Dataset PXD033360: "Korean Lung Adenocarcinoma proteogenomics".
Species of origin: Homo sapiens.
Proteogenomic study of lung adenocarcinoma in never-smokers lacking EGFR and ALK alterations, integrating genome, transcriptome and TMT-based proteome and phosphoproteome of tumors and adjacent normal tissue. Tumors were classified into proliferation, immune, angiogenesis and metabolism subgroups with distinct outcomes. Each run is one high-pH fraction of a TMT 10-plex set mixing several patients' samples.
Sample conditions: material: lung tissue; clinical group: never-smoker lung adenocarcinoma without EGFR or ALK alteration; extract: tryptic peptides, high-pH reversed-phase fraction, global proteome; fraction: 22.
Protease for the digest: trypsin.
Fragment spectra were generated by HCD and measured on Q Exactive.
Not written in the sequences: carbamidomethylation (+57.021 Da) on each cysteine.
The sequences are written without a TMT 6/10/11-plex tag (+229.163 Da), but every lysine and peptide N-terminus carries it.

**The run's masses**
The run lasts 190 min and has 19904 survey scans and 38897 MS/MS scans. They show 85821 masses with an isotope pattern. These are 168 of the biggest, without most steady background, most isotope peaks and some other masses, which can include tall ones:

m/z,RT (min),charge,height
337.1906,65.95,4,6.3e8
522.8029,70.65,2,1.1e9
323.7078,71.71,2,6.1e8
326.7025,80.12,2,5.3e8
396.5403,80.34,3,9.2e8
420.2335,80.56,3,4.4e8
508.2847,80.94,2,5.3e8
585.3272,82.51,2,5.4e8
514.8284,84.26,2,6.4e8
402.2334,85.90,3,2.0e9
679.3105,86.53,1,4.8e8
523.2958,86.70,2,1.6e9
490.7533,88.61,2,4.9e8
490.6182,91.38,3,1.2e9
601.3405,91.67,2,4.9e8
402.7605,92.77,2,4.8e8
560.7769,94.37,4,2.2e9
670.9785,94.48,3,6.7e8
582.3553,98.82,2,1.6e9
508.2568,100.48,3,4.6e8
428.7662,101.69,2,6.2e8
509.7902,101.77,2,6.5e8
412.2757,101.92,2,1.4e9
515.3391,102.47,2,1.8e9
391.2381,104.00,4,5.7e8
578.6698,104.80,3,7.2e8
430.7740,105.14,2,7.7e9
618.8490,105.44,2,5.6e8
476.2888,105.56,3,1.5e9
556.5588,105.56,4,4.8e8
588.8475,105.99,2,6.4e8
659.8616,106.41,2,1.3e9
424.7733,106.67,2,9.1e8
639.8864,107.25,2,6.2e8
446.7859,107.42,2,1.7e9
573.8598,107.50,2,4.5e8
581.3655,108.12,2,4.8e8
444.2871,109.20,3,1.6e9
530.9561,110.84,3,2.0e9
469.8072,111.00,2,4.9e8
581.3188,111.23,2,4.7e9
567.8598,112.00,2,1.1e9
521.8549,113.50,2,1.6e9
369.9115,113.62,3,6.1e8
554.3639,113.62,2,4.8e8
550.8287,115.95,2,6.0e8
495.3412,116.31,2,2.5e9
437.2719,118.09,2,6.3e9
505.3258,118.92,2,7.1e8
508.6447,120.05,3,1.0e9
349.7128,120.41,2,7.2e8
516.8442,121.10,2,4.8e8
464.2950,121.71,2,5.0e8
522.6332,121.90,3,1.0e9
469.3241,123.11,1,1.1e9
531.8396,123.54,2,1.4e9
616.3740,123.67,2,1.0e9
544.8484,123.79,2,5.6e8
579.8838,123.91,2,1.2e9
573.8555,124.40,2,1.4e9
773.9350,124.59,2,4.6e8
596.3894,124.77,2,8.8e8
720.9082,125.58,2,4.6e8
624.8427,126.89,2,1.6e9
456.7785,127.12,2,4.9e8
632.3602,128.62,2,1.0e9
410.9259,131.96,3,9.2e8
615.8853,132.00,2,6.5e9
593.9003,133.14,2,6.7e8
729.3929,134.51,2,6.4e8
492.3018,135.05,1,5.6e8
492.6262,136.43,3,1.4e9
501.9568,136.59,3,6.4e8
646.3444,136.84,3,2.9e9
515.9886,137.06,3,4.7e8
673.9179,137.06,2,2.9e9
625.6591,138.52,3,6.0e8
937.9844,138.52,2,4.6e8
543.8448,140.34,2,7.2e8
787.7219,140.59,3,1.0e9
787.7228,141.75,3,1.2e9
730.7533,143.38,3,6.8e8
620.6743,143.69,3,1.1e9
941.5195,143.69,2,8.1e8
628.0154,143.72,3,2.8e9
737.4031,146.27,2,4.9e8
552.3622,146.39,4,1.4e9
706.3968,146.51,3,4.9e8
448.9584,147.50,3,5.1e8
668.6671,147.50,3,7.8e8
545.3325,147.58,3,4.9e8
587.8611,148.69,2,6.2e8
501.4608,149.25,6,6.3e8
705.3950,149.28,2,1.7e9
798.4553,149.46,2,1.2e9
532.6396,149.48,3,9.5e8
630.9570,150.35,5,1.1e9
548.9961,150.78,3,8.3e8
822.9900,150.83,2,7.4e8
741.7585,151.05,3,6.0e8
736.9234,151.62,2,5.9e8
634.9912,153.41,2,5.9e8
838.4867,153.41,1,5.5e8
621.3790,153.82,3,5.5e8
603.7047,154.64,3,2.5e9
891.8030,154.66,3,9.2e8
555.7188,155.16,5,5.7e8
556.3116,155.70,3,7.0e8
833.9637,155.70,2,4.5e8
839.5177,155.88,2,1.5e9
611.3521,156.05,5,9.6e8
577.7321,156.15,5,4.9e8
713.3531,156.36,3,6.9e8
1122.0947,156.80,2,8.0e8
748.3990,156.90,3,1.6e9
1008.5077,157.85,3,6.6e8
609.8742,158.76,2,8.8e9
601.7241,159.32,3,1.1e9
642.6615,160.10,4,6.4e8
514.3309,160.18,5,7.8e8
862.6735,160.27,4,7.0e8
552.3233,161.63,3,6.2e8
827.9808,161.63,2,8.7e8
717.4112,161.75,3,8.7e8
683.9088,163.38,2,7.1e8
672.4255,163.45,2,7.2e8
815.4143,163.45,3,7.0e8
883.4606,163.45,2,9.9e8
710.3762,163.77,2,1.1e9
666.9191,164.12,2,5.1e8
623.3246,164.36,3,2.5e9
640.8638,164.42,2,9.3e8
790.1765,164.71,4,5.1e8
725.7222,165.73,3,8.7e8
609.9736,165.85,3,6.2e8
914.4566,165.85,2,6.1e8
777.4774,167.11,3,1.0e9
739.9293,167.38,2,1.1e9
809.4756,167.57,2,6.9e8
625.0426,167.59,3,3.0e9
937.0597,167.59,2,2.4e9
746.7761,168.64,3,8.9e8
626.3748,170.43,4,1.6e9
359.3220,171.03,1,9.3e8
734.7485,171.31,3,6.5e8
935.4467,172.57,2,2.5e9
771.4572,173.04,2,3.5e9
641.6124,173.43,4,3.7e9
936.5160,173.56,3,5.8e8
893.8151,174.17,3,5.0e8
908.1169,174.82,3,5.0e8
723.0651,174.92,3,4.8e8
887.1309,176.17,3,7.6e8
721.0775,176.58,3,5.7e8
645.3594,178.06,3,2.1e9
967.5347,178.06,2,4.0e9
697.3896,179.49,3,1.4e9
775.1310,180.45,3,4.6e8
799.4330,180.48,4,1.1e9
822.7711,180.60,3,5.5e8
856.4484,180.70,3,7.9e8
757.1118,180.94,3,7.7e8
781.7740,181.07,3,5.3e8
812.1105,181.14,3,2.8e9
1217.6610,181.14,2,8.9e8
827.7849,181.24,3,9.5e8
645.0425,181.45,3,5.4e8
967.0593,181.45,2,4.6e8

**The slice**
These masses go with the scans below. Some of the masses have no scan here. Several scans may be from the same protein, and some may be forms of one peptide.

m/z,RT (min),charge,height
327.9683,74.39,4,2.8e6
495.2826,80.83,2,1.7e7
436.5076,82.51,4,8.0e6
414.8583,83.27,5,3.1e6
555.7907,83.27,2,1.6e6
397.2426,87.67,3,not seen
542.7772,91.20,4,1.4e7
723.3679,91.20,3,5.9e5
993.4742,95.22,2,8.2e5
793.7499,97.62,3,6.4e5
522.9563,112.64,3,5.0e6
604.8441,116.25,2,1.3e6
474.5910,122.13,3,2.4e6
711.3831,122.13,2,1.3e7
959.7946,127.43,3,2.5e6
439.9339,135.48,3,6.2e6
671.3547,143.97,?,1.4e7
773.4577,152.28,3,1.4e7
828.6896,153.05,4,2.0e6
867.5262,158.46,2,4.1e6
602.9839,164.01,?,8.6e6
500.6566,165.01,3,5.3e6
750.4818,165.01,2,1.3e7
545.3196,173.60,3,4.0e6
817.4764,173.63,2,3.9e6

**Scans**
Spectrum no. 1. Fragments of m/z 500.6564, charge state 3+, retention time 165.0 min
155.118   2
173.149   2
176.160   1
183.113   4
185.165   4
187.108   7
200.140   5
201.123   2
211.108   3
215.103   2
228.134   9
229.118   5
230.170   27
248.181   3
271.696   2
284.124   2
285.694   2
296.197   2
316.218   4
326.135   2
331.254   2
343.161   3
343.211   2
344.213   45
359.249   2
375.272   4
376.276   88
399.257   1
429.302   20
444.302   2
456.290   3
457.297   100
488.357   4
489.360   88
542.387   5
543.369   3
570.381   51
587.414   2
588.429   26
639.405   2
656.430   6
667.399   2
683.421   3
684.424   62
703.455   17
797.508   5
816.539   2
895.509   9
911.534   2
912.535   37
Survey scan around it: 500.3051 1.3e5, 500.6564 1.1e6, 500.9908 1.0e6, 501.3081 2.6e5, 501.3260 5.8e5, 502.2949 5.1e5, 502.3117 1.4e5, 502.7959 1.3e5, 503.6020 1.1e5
Putative IDs: {"NLLNLDVIK": "almost certain, 99%"}
Peak assignments: 457.297: b2+, 489.360: y2+, 376.276: y1+, 684.424: b4+, 570.381: b3+, 344.213: b1+, 912.535: b6+, 230.170: cleaved tag, 588.429: y3+, 429.302: a2+, 703.455: y4+, 895.509: b6-NH3+, 228.134: internal LN, 187.108: internal DV-CO, 656.430: a4+, 229.118: internal LD, 797.508: b5+, 542.387: a3+, 200.140: internal LN-CO, 316.218: a1+, 343.161: internal NLD, 359.249: y1-NH3+, 201.123: internal LD-CO, 215.103: internal DV, 667.399: b4-NH3+, 816.539: y5+

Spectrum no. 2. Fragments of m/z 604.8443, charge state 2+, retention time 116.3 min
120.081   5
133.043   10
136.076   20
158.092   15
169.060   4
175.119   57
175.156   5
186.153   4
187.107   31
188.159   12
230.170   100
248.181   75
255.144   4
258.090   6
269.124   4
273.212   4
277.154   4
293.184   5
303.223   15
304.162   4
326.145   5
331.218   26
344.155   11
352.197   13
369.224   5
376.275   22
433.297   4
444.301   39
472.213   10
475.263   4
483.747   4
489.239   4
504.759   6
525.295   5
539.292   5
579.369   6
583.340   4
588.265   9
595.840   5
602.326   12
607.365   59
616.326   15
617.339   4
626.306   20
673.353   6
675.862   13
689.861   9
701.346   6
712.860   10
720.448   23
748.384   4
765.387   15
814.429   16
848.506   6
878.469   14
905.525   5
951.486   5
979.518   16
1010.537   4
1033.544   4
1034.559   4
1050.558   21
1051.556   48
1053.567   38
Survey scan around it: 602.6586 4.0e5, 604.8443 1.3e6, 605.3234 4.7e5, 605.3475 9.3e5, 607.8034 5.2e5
Putative IDs: {"TLYIQGER": "almost certain, 99%"}
Peak assignments: 230.170: cleaved tag, 607.365: b3+, 175.119: y1+, 444.301: b2+, 331.218: b1+, 720.448: b4+, 136.076: immonium Y, 158.092: y1-NH3+, 303.223: a1+, 765.387: y6+, 878.469: y7+, 602.326: y5+, 344.155: y3-NH3+, 472.213: y4-NH3+, 579.369: a3+, 848.506: b5+, 595.840: p-H2O++, 905.525: b6+, 489.239: y4+, 304.162: y2+

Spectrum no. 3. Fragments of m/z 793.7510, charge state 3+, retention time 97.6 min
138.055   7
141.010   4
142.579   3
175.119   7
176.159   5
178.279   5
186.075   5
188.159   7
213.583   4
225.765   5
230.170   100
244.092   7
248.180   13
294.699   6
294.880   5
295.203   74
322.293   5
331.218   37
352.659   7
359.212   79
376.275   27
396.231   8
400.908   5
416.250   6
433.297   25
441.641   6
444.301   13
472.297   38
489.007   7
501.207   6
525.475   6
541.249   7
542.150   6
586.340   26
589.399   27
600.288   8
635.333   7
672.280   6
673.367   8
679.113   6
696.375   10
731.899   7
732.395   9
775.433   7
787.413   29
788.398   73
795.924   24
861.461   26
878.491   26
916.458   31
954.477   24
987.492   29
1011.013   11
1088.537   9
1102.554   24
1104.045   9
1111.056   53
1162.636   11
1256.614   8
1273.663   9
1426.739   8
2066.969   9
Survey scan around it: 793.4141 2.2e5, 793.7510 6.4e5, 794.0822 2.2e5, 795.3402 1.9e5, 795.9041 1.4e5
Putative IDs: {"EINSDQATQGNISSDRGK isolated at M+1": "almost certain, 99%"}
Peak assignments: 230.170: cleaved tag, 359.212: b1+, 295.203: y3++, 788.398: b5+, 472.297: b2+, 331.218: a1+, 916.458: b6+, 787.413: p-H2O+++, 987.492: b7+, 589.399: y3+, 376.275: y1+, 878.491: y6+, 586.340: b3+, 861.461: y6-NH3+, 433.297: y2+, 795.924: y13++, 444.301: a2+, 1162.636: y9+, 696.375: y11++, 1088.537: b8+, 732.395: y12++ iso1, 1273.663: y10-NH3+, 396.231: y5++, 673.367: b4+, 244.092: internal DQ, 731.899: y12++

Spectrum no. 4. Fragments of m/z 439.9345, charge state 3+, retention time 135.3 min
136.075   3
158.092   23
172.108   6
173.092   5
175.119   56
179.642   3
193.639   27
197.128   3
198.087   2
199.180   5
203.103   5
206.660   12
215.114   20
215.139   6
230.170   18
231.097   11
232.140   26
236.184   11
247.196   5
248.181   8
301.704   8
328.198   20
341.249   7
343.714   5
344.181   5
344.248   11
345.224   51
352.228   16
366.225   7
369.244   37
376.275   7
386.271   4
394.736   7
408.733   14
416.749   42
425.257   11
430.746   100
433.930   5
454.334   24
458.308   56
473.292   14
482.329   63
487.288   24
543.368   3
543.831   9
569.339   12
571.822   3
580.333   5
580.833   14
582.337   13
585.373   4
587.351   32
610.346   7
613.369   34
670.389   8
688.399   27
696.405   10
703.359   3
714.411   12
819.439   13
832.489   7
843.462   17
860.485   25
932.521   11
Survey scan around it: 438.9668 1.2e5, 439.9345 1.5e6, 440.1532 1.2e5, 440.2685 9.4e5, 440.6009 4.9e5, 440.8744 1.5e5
Putative IDs: {"RLMTEILGR": "almost certain, 99%"}
Peak assignments: 430.746: b5++, 482.329: b2-NH3+, 458.308: y4+, 175.119: y1+, 345.224: y3+, 613.369: b3-NH3+, 587.351: y5+, 193.639: b1++, 688.399: y6+, 232.140: y2+, 860.485: b5+, 487.288: b6++, 158.092: y1-NH3+, 215.114: y2-NH3+, 328.198: y3-NH3+, 230.170: cleaved tag, 843.462: b5-NH3+, 819.439: y7+, 714.411: b4-NH3+, 569.339: y5-H2O+, 231.097: internal TE, 932.521: y8+, 543.831: b7++, 670.389: y6-H2O+, 832.489: a5+, 366.225: b4++, 203.103: internal TE-CO, 433.930: p-H2O+++, 344.181: internal TEI, 386.271: b1+

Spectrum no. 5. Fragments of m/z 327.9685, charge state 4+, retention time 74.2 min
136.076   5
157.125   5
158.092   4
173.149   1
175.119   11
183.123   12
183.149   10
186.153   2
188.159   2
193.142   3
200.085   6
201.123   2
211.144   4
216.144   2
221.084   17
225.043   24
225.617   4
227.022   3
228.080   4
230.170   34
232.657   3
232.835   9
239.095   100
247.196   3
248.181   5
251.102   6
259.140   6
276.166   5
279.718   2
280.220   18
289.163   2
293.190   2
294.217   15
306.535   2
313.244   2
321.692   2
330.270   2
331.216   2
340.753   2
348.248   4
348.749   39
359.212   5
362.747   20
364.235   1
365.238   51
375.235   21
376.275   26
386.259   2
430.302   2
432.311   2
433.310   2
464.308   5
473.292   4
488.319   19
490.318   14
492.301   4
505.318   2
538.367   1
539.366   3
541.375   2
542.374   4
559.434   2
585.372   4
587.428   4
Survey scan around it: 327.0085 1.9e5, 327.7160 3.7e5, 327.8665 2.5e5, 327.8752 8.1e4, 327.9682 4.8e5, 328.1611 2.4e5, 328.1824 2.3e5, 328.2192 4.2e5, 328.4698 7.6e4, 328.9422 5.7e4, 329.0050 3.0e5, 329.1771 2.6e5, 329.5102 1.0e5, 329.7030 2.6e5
Putative IDs: {"KHPLVTR": "almost certain, 99%"}
Peak assignments: 230.170: cleaved tag, 375.235: y3+, 362.747: b2++, 488.319: y4+, 294.217: b1++, 175.119: y1+, 259.140: y2-NH3+, 276.166: y2+, 587.428: b1+, 585.372: y5+, 158.092: y1-NH3+, 559.434: a1+, 293.190: y5++

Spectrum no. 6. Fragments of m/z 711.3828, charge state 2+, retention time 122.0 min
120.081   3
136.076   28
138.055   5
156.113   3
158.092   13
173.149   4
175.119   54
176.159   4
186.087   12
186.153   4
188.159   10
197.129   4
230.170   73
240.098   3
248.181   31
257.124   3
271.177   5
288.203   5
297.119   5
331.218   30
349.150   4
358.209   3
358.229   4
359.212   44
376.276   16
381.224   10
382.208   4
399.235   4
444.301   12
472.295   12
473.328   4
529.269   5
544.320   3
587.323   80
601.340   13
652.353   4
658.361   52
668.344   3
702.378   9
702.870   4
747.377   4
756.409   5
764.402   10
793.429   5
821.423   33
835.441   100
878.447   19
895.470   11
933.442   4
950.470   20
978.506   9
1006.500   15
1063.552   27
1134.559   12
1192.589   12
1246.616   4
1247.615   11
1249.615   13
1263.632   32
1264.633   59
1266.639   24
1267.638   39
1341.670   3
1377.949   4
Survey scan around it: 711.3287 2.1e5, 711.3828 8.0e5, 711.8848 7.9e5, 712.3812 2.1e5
Putative IDs: {"EIDAYGQQLR": "almost certain, 99%"}
Peak assignments: 835.441: y7+, 587.323: b3+, 230.170: cleaved tag, 175.119: y1+, 658.361: b4+, 359.212: b1+, 821.423: b5+, 331.218: a1+, 136.076: immonium Y, 1063.552: y9+, 950.470: y8+, 878.447: b6+, 1006.500: b7+, 601.340: y5+, 158.092: y1-NH3+, 472.295: b2+, 444.301: a2+, 1134.559: b8+, 186.087: internal GQ, 764.402: y6+, 978.506: a7+, 702.378: p-H2O++, 793.429: a5+, 271.177: y2-NH3+, 288.203: y2+, 349.150: internal YGQ, 933.442: y8-NH3+, 747.377: y6-NH3+, 399.235: y3-NH3+, 702.870: p-NH3++, 257.124: internal QQ, 544.320: y4+

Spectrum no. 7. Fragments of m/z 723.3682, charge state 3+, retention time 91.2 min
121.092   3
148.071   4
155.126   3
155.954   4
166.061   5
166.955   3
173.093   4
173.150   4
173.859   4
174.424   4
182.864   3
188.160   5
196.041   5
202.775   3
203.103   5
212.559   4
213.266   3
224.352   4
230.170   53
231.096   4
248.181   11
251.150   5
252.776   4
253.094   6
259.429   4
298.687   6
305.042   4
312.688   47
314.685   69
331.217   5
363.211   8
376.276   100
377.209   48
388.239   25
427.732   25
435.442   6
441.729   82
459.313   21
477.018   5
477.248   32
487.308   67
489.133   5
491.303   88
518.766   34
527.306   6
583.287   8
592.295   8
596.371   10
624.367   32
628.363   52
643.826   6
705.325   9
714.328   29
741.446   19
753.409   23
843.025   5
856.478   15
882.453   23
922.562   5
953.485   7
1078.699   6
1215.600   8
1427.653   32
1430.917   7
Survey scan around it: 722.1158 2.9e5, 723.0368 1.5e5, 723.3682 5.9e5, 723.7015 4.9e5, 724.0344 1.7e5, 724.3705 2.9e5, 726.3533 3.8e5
Putative IDs: {"TGVHEEATEEDIHDK": "almost certain, 99%"}
Peak assignments: 376.276: y1+, 491.303: y2+, 441.729: b6++, 314.685: y3++, 487.308: b3+, 230.170: cleaved tag, 628.363: y3+, 377.209: b5++, 312.688: b4++, 518.766: b8-H2O++, 1427.653: b11+, 624.367: b4+, 477.248: b7++, 714.328: b11++, 388.239: b2+, 882.453: b6+, 753.409: b5+, 459.313: a3+, 741.446: y4+, 856.478: y5+, 596.371: a4+, 705.325: b11-H2O++, 592.295: b9++, 1215.600: y8+, 583.287: b9-H2O++, 953.485: b7+, 253.094: internal HD, 643.826: y9++, 251.150: internal IH, 331.217: b1+, 203.103: internal TE-CO, 173.093: internal AT, 231.096: internal TE

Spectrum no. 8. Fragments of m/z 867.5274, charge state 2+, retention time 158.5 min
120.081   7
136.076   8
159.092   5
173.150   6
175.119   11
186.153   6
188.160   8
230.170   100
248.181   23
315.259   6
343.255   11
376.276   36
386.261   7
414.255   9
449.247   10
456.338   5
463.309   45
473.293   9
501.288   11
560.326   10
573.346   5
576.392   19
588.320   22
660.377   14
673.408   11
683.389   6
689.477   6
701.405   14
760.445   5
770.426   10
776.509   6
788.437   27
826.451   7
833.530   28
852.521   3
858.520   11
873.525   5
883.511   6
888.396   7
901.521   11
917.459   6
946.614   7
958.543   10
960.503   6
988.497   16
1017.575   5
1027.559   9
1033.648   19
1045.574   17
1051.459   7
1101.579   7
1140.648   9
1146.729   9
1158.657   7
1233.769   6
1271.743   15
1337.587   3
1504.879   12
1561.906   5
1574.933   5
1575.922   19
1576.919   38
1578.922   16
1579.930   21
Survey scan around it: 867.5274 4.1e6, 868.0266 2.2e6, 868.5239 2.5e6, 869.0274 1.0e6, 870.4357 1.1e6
Putative IDs: {"PSSSLSIGSIISK": "almost certain, 99%"}
Peak assignments: 230.170: cleaved tag, 463.309: y2+, 376.276: y1+, 833.530: y6+, 788.437: b6+, 588.320: b4+, 576.392: y3+, 1033.648: y8+, 1045.574: b9+, 1271.743: b11+, 701.405: b5+, 901.521: b7+, 858.520: p-H2O++, 673.408: a5+, 501.288: b3+, 958.543: b8+, 560.326: a4+, 770.426: b6-H2O+, 1140.648: b10-H2O+, 414.255: b2+, 1146.729: y9+, 1027.559: b9-H2O+, 473.293: a3+, 1158.657: b10+, 946.614: y7+, 386.261: a2+, 776.509: y5+, 683.389: b5-H2O+, 1233.769: y10+, 689.477: y4+, 883.511: b7-H2O+, 873.525: a7+, 1017.575: a9+, 760.445: a6+

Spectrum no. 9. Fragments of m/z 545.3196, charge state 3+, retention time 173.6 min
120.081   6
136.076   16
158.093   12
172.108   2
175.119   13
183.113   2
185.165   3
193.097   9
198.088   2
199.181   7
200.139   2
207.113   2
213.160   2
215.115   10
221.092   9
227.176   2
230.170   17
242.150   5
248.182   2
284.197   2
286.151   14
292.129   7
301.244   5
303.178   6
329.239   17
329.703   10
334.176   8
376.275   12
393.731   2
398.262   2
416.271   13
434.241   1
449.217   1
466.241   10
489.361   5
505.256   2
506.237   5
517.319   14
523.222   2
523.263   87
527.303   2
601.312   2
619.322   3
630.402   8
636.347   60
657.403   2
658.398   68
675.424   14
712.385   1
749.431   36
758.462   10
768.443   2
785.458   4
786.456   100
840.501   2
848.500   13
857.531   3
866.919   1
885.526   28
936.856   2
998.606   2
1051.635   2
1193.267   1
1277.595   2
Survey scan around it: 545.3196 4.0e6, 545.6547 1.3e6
Putative IDs: {"VSELQVLLGYAGR": "almost certain, 99%"}
Peak assignments: 786.456: b5+, 523.263: y5+, 658.398: b4+, 636.347: y6+, 749.431: y7+, 885.526: b6+, 230.170: cleaved tag, 329.239: b1+, 136.076: immonium Y, 286.151: y3-NH3+, 517.319: a3+, 175.119: y1+, 848.500: y8+, 416.271: b2+, 158.093: y1-NH3+, 758.462: a5+, 215.115: y2-NH3+, 466.241: y4+, 193.097: internal GY-CO, 221.092: internal GY, 630.402: a4+, 334.176: internal LGY, 292.129: internal GYA, 199.181: internal LL-CO, 303.178: y3+, 242.150: internal LQ, 301.244: a1+, 506.237: y5-NH3+, 857.531: a6+, 185.165: internal VL-CO, 619.322: y6-NH3+, 527.303: b3-H2O+, 398.262: b2-H2O+, 284.197: internal LLG, 768.443: b5-H2O+, 213.160: internal VL, 998.606: b7+, 227.176: internal LL, 449.217: y4-NH3+

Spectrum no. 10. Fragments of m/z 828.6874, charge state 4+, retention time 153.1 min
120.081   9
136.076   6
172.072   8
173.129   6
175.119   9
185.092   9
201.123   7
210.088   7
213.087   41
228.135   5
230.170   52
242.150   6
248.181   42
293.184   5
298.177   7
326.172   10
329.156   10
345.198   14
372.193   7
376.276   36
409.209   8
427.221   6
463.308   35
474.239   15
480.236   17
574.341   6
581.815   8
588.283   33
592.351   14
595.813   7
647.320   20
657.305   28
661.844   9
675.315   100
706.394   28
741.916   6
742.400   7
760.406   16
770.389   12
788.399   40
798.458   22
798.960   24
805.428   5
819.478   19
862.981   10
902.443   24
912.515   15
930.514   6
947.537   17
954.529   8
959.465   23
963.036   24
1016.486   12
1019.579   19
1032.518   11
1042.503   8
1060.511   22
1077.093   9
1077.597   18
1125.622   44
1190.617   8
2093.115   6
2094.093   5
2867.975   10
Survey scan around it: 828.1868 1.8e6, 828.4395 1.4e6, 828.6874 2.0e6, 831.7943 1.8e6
Putative IDs: {"DENSINGTPDITVEIREHIQLNESK isolated at M+2": "almost certain, 99%"}
Peak assignments: 675.315: b4+, 230.170: cleaved tag, 1125.622: y17++, 213.087: internal PD, 788.399: b5+, 376.276: y1+, 463.308: y2+, 588.283: b3+, 706.394: y4+, 657.305: b4-H2O+, 902.443: b6+, 963.036: y14++, 798.960: y11++ iso1, 959.465: b7+, 1060.511: b8+, 798.458: y11++, 647.320: a4+, 1019.579: y15++, 819.478: y5+, 1077.597: y16++ iso1, 947.537: y6+, 760.406: a5+, 912.515: y13++, 474.239: b2+, 345.198: b1+, 592.351: y3+, 770.389: b5-H2O+, 1032.518: a8+, 326.172: internal PDI, 862.981: y12++, 1077.093: y16++, 185.092: internal PD-CO, 172.072: internal NG, 1042.503: b8-H2O+, 954.529: y14-NH3++, 201.123: internal SI, 173.129: internal SI-CO, 242.150: internal IQ, 427.221: internal TPDI, 741.916: y10++, 930.514: y6-NH3+, 574.341: y3-H2O+, 228.135: internal IN

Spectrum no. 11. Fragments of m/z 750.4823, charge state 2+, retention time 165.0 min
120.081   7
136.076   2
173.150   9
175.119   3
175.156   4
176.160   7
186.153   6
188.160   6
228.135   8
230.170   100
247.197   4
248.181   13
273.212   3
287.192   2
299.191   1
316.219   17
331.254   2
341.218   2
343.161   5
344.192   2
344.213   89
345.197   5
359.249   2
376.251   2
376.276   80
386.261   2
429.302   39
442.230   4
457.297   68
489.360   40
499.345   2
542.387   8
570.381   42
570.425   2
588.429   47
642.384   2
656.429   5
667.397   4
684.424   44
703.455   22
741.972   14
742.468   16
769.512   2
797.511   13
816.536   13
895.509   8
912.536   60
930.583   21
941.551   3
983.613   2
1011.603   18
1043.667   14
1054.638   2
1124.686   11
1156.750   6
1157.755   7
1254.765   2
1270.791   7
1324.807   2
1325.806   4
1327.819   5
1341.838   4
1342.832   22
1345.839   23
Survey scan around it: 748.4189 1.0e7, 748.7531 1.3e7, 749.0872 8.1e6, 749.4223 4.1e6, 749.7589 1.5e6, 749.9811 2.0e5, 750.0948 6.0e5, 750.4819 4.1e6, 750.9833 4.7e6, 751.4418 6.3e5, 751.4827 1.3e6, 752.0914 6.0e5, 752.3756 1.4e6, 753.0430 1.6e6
The same neutral mass as scan 1, at another charge and at about the same time. Shared peaks include that scan's b4+, b5+, b6+, y1+, y2+, y3+, y4+ and y5+.
Putative IDs: {"NLLNLDVIK": "almost certain, 99%"}
Peak assignments: 230.170: cleaved tag, 344.213: b1+, 376.276: y1+, 457.297: b2+, 912.536: b6+, 588.429: y3+, 684.424: b4+, 570.381: b3+, 489.360: y2+, 429.302: a2+, 703.455: y4+, 930.583: y6+, 1011.603: b7+, 316.219: a1+, 742.468: p-NH3++ iso1, 1043.667: y7+, 741.972: p-NH3++, 816.536: y5+, 797.511: b5+, 1124.686: b8+, 895.509: b6-NH3+, 542.387: a3+, 228.135: internal LN, 1157.755: y8+ iso1, 1156.750: y8+, 343.161: internal NLD, 656.429: a4+, 667.397: b4-NH3+, 442.230: internal NLDV, 769.512: a5+, 341.218: internal LLN, 983.613: a7+, 359.249: y1-NH3+

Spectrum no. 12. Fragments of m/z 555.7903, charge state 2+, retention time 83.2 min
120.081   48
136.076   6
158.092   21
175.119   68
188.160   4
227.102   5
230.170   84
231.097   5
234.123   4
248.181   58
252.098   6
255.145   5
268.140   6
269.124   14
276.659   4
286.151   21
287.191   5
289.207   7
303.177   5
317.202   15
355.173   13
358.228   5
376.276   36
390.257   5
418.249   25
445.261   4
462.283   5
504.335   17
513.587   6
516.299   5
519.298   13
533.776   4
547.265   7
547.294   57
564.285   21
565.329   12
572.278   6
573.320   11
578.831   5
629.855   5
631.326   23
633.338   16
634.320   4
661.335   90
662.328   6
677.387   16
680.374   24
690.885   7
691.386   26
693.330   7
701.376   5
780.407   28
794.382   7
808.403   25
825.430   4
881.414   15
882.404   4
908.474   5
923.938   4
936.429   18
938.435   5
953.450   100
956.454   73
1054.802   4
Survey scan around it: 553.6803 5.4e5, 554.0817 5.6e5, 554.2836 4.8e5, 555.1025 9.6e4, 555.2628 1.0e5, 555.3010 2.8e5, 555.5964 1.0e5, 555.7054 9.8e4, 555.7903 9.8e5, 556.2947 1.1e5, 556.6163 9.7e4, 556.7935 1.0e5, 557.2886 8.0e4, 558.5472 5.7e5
Putative IDs: {"STENFQR": "almost certain, 99%"}
Peak assignments: 661.335: b4+, 230.170: cleaved tag, 175.119: y1+, 547.294: b3+, 120.081: immonium F, 780.407: a5+, 418.249: b2+, 808.403: b5+, 286.151: y2-NH3+, 564.285: y4+, 158.092: y1-NH3+, 633.338: a4+, 317.202: b1+, 519.298: a3+, 794.382: y6+, 547.265: y4-NH3+, 693.330: y5+, 289.207: a1+, 390.257: a2+, 303.177: y2+

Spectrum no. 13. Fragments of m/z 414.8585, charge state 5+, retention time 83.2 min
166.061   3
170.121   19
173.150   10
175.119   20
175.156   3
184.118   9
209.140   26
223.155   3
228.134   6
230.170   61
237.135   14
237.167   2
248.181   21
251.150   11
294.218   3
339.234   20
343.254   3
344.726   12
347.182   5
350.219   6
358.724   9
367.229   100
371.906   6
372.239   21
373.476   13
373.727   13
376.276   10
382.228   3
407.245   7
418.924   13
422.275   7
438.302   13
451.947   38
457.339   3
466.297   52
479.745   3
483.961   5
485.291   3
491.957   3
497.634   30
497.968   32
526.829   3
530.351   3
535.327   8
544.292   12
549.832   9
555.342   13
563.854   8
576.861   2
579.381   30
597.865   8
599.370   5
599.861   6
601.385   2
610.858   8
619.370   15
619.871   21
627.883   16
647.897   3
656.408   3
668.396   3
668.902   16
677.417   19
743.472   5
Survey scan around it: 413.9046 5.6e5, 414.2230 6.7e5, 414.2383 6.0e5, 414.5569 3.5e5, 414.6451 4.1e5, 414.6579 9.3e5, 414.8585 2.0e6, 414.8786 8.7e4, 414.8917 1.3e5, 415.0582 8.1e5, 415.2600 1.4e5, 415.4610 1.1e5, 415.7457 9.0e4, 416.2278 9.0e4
Putative IDs: {"HVLHVQLNRPNKR isolated at M+1": "almost certain, 99%"}
Peak assignments: 367.229: b1+, 230.170: cleaved tag, 466.297: b2+, 451.947: y9+++, 497.968: y10+++ iso1, 579.381: b3+, 497.634: y10+++, 209.140: internal HV-CO, 619.871: y8-NH3++ iso1, 372.239: y4++, 175.119: y1+, 339.234: a1+, 677.417: y9++, 627.883: y8++, 668.902: y9-NH3++, 619.370: y8-NH3++, 237.135: internal HV, 438.302: a2+, 418.924: y8+++, 555.342: y7-NH3++, 251.150: internal LH, 358.724: b4++, 184.118: b1++, 563.854: y7++, 535.327: y11+++, 228.134: internal VQ, 350.219: internal VLH, 743.472: y4+, 223.155: internal LH-CO

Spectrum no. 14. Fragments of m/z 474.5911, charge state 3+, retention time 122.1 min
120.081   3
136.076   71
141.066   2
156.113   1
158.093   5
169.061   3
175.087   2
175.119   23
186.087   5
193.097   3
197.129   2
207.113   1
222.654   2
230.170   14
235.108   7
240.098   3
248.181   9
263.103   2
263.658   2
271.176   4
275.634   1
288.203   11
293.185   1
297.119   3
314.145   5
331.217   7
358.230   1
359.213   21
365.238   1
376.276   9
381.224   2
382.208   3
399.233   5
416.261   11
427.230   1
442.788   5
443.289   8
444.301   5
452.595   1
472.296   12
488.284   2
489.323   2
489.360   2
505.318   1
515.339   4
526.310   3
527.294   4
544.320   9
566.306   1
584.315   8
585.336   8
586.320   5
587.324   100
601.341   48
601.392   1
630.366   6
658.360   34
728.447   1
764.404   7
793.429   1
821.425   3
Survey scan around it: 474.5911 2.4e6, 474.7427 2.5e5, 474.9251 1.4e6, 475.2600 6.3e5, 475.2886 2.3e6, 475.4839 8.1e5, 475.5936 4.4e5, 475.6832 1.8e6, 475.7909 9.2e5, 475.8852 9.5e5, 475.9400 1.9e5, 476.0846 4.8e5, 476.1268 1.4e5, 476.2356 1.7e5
Same neutral mass as scan 6, at another charge and at about the same time. Shared peaks include scan 6's b3+, b4+, b5+, y1+, y2+, y4+, y5+ and y6+.
Putative IDs: {"EIDAYGQQLR": "almost certain, 99%"}
Peak assignments: 587.324: b3+, 136.076: immonium Y, 601.341: y5+, 658.360: b4+, 175.119: y1+, 359.213: b1+, 230.170: cleaved tag, 472.296: b2+, 416.261: y3+, 288.203: y2+, 544.320: y4+, 584.315: y5-NH3+, 235.108: internal AY, 331.217: a1+, 764.404: y6+, 630.366: a4+, 186.087: internal GQ, 314.145: internal GQQ, 444.301: a2+, 158.093: y1-NH3+, 399.233: y3-NH3+, 527.294: y4-NH3+, 271.176: y2-NH3+, 821.425: b5+, 526.310: y4-H2O+, 207.113: internal AY-CO, 793.429: a5+, 427.230: internal GQQL

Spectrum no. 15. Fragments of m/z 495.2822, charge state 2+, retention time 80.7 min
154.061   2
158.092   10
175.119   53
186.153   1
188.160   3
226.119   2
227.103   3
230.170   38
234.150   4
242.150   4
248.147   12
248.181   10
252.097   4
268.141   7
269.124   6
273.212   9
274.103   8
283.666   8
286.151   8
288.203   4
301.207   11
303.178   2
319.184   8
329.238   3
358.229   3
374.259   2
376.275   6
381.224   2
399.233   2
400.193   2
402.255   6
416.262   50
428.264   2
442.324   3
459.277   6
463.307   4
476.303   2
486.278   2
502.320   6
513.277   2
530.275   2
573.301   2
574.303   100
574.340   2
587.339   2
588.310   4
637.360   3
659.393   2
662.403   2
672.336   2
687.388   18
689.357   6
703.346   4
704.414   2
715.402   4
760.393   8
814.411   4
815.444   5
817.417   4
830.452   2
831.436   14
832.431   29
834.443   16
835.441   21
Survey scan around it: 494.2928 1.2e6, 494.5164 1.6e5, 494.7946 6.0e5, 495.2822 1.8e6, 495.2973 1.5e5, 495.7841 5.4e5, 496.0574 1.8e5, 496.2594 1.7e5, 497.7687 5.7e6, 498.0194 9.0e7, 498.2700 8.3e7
Putative IDs: {"ATGDLQR": "almost certain, 99%"}
Peak assignments: 574.303: b4+, 175.119: y1+, 416.262: y3+, 230.170: cleaved tag, 687.388: b5+, 301.207: b1+, 158.092: y1-NH3+, 273.212: a1+, 274.103: internal TGD, 286.151: y2-NH3+, 459.277: b3+, 402.255: b2+, 689.357: y6+, 815.444: b6+, 588.310: y5+, 242.150: internal LQ, 513.277: y4-H2O+, 374.259: a2+, 672.336: y6-NH3+, 486.278: p-H2O++, 399.233: y3-NH3+, 659.393: a5+, 303.178: y2+

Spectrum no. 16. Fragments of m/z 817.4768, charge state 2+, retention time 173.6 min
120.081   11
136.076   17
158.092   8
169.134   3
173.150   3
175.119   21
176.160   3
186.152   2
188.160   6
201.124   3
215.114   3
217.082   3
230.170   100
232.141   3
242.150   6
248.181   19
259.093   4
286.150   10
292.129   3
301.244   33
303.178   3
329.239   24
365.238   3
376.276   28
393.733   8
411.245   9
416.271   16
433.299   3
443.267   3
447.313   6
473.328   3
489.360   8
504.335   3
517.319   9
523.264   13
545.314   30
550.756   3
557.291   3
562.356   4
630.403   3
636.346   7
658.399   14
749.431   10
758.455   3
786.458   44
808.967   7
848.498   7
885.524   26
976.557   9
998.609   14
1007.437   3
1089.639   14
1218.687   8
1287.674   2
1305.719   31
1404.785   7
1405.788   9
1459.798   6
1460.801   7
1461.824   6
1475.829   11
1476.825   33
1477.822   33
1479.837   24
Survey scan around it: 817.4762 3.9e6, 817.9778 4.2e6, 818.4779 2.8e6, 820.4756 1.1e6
Same neutral mass as scan 9, at another charge and at about the same time. The peaks in common include scan 9's b6+, b7+, y1+, y3+, y5+, y6+, y7+ and y8+.
Putative IDs: {"VSELQVLLGYAGR": "almost certain, 99%"}
Peak assignments: 230.170: cleaved tag, 786.458: b5+, 301.244: a1+, 1305.719: y12+, 545.314: b3+, 885.524: b6+, 329.239: b1+, 175.119: y1+, 136.076: immonium Y, 416.271: b2+, 658.399: b4+, 1089.639: y10+, 998.609: b7+, 523.264: y5+, 749.431: y7+, 286.150: y3-NH3+, 517.319: a3+, 976.557: y9+, 158.092: y1-NH3+, 1218.687: y11+, 848.498: y8+, 636.346: y6+, 808.967: p-NH3++, 242.150: internal LQ, 215.114: y2-NH3+, 630.403: a4+, 303.178: y3+, 217.082: internal SE, 292.129: internal GYA, 232.141: y2+

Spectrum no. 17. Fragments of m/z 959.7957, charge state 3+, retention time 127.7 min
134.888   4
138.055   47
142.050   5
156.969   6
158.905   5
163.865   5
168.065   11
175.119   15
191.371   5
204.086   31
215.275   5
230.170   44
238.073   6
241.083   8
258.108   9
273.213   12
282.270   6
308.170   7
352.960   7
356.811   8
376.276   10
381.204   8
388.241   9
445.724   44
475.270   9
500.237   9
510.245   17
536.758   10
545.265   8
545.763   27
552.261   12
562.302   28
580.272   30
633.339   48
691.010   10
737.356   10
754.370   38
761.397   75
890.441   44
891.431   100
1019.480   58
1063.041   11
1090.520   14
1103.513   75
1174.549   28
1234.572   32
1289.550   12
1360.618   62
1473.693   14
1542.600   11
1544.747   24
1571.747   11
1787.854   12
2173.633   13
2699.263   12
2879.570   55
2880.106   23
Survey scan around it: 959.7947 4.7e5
Putative IDs: {"TGSSAQEEASGVALGEAPDHSYESLR": "almost certain, 99%"}
Peak assignments: 891.431: y7+, 761.397: b6+, 1103.513: y9+, 1360.618: y12+, 1019.480: b8+, 633.339: b5+, 230.170: cleaved tag, 890.441: b7+, 754.370: y6+, 1234.572: b11+, 1174.549: y10+, 562.302: b4+, 1544.747: y14+, 175.119: y1+, 1473.693: y13+, 1090.520: b9+, 552.261: y9++, 1787.854: y17+, 737.356: y13++, 475.270: b3+, 258.108: internal QE, 388.241: b2+

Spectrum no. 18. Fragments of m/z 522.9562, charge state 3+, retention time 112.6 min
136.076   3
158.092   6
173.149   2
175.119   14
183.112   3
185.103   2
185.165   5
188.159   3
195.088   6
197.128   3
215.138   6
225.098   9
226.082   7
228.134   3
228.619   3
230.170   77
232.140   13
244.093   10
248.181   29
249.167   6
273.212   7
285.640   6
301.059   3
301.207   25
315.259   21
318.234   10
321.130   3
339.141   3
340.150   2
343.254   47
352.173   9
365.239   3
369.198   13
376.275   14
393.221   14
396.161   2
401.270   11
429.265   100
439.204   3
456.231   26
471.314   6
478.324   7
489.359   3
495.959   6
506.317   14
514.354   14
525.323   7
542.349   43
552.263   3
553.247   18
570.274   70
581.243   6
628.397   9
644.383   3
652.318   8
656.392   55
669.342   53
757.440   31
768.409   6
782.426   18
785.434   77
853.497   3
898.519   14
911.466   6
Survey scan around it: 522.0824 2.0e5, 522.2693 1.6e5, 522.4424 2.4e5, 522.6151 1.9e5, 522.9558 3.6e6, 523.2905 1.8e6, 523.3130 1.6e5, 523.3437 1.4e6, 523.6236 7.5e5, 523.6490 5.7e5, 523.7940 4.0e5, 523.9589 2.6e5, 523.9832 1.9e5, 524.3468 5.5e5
Putative IDs: {"AQLNELVNSHGR": "almost certain, 99%"}
Peak assignments: 429.265: b2+, 230.170: cleaved tag, 785.434: b5+, 570.274: y5+, 656.392: b4+, 669.342: y6+, 542.349: b3+, 757.440: a5+, 456.231: y4+, 301.207: b1+, 553.247: y5-NH3+, 782.426: y7+, 514.354: a3+, 175.119: y1+, 898.519: b6+, 232.140: y2+, 369.198: y3+, 401.270: a2+, 244.093: internal NE, 352.173: y3-NH3+, 628.397: a4+, 225.098: internal SH, 652.318: y6-NH3+, 226.082: internal NE-H2O, 273.212: a1+, 525.323: b3-NH3+, 285.640: y5++, 768.409: b5-NH3+, 158.092: y1-NH3+, 911.466: y8+, 195.088: internal HG, 228.134: internal LN, 339.141: internal NSH, 228.619: y4++, 552.263: y5-H2O+, 439.204: y4-NH3+, 321.130: internal NSH-H2O, 396.161: internal NSHG, 185.103: y3++

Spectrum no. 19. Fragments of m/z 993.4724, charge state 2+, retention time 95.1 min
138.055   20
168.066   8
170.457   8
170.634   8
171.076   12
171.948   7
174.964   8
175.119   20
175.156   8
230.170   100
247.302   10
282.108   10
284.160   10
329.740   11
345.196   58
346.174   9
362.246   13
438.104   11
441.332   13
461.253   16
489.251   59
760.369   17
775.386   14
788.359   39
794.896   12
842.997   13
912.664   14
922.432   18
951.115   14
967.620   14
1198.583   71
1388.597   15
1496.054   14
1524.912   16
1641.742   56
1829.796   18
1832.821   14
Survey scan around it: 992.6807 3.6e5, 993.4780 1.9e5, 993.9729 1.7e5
Putative IDs: not identified

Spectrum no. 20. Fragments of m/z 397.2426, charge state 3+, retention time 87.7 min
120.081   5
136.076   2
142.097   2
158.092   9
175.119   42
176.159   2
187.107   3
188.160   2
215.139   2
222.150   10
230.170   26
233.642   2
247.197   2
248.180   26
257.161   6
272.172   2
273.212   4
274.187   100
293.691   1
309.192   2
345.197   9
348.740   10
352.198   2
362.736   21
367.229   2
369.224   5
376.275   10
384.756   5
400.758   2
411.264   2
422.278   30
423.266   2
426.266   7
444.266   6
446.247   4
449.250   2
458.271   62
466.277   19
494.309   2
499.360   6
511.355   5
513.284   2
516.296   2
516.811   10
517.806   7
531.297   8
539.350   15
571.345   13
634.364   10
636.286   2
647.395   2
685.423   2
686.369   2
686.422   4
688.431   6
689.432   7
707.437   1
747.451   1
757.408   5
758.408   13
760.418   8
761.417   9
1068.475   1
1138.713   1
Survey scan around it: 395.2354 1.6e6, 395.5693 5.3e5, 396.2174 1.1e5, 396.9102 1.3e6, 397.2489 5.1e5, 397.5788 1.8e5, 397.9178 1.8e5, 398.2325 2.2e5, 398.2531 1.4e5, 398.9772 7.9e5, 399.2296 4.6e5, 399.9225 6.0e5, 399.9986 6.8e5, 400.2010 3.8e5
Putative IDs: unassigned

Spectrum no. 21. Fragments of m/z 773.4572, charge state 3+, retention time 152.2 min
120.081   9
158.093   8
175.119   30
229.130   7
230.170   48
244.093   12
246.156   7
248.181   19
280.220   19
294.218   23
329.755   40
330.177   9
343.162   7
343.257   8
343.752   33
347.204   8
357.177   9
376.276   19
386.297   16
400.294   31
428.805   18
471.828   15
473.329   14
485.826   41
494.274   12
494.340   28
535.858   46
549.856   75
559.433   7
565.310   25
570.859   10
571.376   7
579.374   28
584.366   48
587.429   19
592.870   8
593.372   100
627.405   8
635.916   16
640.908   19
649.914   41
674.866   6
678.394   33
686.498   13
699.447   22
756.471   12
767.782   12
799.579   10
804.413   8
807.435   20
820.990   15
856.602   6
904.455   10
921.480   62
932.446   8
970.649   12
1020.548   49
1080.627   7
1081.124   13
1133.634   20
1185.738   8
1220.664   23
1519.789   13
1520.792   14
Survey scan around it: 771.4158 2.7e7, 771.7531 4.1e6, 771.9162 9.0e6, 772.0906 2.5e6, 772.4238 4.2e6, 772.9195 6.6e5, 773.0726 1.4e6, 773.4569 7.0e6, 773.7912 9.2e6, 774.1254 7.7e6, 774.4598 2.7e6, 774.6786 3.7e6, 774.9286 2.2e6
Putative IDs: {"KVIGNQSLVNELAFTAR": "almost certain, 99%"}
Peak assignments: 593.372: b7++, 549.856: b6++, 921.480: y8+, 1020.548: y9+, 230.170: cleaved tag, 584.366: b7-H2O++, 485.826: b5++, 649.914: b8++, 678.394: y6+, 343.752: b2++, 400.294: b3++, 175.119: y1+, 565.310: y5+, 294.218: b1++, 1220.664: y11+, 699.447: b9++, 807.435: y7+, 1133.634: y10+, 587.429: b1+, 640.908: b8-H2O++, 428.805: b4++, 820.990: b11++, 1520.792: y14+ iso1, 1519.789: y14+, 686.498: b2+, 970.649: b5+, 494.274: y4+, 756.471: b10++, 244.093: internal NE, 767.782: p-NH3+++, 799.579: b3+, 904.455: y8-NH3+, 120.081: immonium F, 357.177: internal NEL, 330.177: y3-NH3+, 347.204: y3+, 158.093: y1-NH3+, 1185.738: b7+, 246.156: y2+, 343.162: internal VNE, 559.433: a1+, 229.130: y2-NH3+, 674.866: y12++, 856.602: b4+

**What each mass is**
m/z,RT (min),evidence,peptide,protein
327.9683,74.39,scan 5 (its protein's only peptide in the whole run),KHPLVTR,AGL (rests on one peptide)
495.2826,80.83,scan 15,ATGDLQR,EVPL
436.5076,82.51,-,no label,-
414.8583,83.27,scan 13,HVLHVQLNRPNKR isolated at M+1,ECH1
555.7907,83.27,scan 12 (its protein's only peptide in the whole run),STENFQR,A2ML1 (rests on one peptide)
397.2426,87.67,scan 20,no label,-
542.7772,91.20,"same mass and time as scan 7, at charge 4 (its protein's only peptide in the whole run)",TGVHEEATEEDIHDK,RBM8A (rests on one peptide)
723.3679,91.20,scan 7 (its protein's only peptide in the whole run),TGVHEEATEEDIHDK,RBM8A (rests on one peptide)
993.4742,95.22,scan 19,no label,-
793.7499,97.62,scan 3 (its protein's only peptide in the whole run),EINSDQATQGNISSDRGK isolated at M+1,PDS5A (rests on one peptide)
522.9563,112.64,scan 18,AQLNELVNSHGR,EVPL
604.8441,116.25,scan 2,TLYIQGER,ARAP1
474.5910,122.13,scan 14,EIDAYGQQLR,EVPL
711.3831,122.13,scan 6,EIDAYGQQLR,EVPL
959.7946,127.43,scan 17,TGSSAQEEASGVALGEAPDHSYESLR,ECH1
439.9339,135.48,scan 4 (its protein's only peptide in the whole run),RLMTEILGR,NUDT21 (rests on one peptide)
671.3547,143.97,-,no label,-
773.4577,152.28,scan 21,KVIGNQSLVNELAFTAR,ECH1
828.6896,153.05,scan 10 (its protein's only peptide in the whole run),DENSINGTPDITVEIREHIQLNESK isolated at M+2,AGL (rests on one peptide)
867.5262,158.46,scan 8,PSSSLSIGSIISK,EVPL
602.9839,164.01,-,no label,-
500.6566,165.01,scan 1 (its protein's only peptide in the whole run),NLLNLDVIK,WDR36 (rests on one peptide)
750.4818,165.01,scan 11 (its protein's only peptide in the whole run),NLLNLDVIK,WDR36 (rests on one peptide)
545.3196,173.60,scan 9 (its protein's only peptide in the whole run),VSELQVLLGYAGR,PIAS1 (rests on one peptide)
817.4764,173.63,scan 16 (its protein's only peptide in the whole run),VSELQVLLGYAGR,PIAS1 (rests on one peptide)

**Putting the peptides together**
- Scans 5 and 10: 2 peptides of Glycogen debranching enzyme (AGL, P35573). These scans cover residues 422-428 and 792-816 of its 1532 residues.
- Scans 6, 8, 14, 15 and 18: 4 peptides of Envoplakin (EVPL, Q92817). These scans cover residues 188-197, 391-397, 1275-1286 and 1786-1798 of its 2033 residues.
- Scans 13, 17 and 21: 3 peptides of Delta(3,5)-Delta(2,4)-dienoyl-CoA isomerase, mitochondrial (ECH1, Q13011). These scans cover residues 34-59, 66-78 and 214-230 of its 328 residues.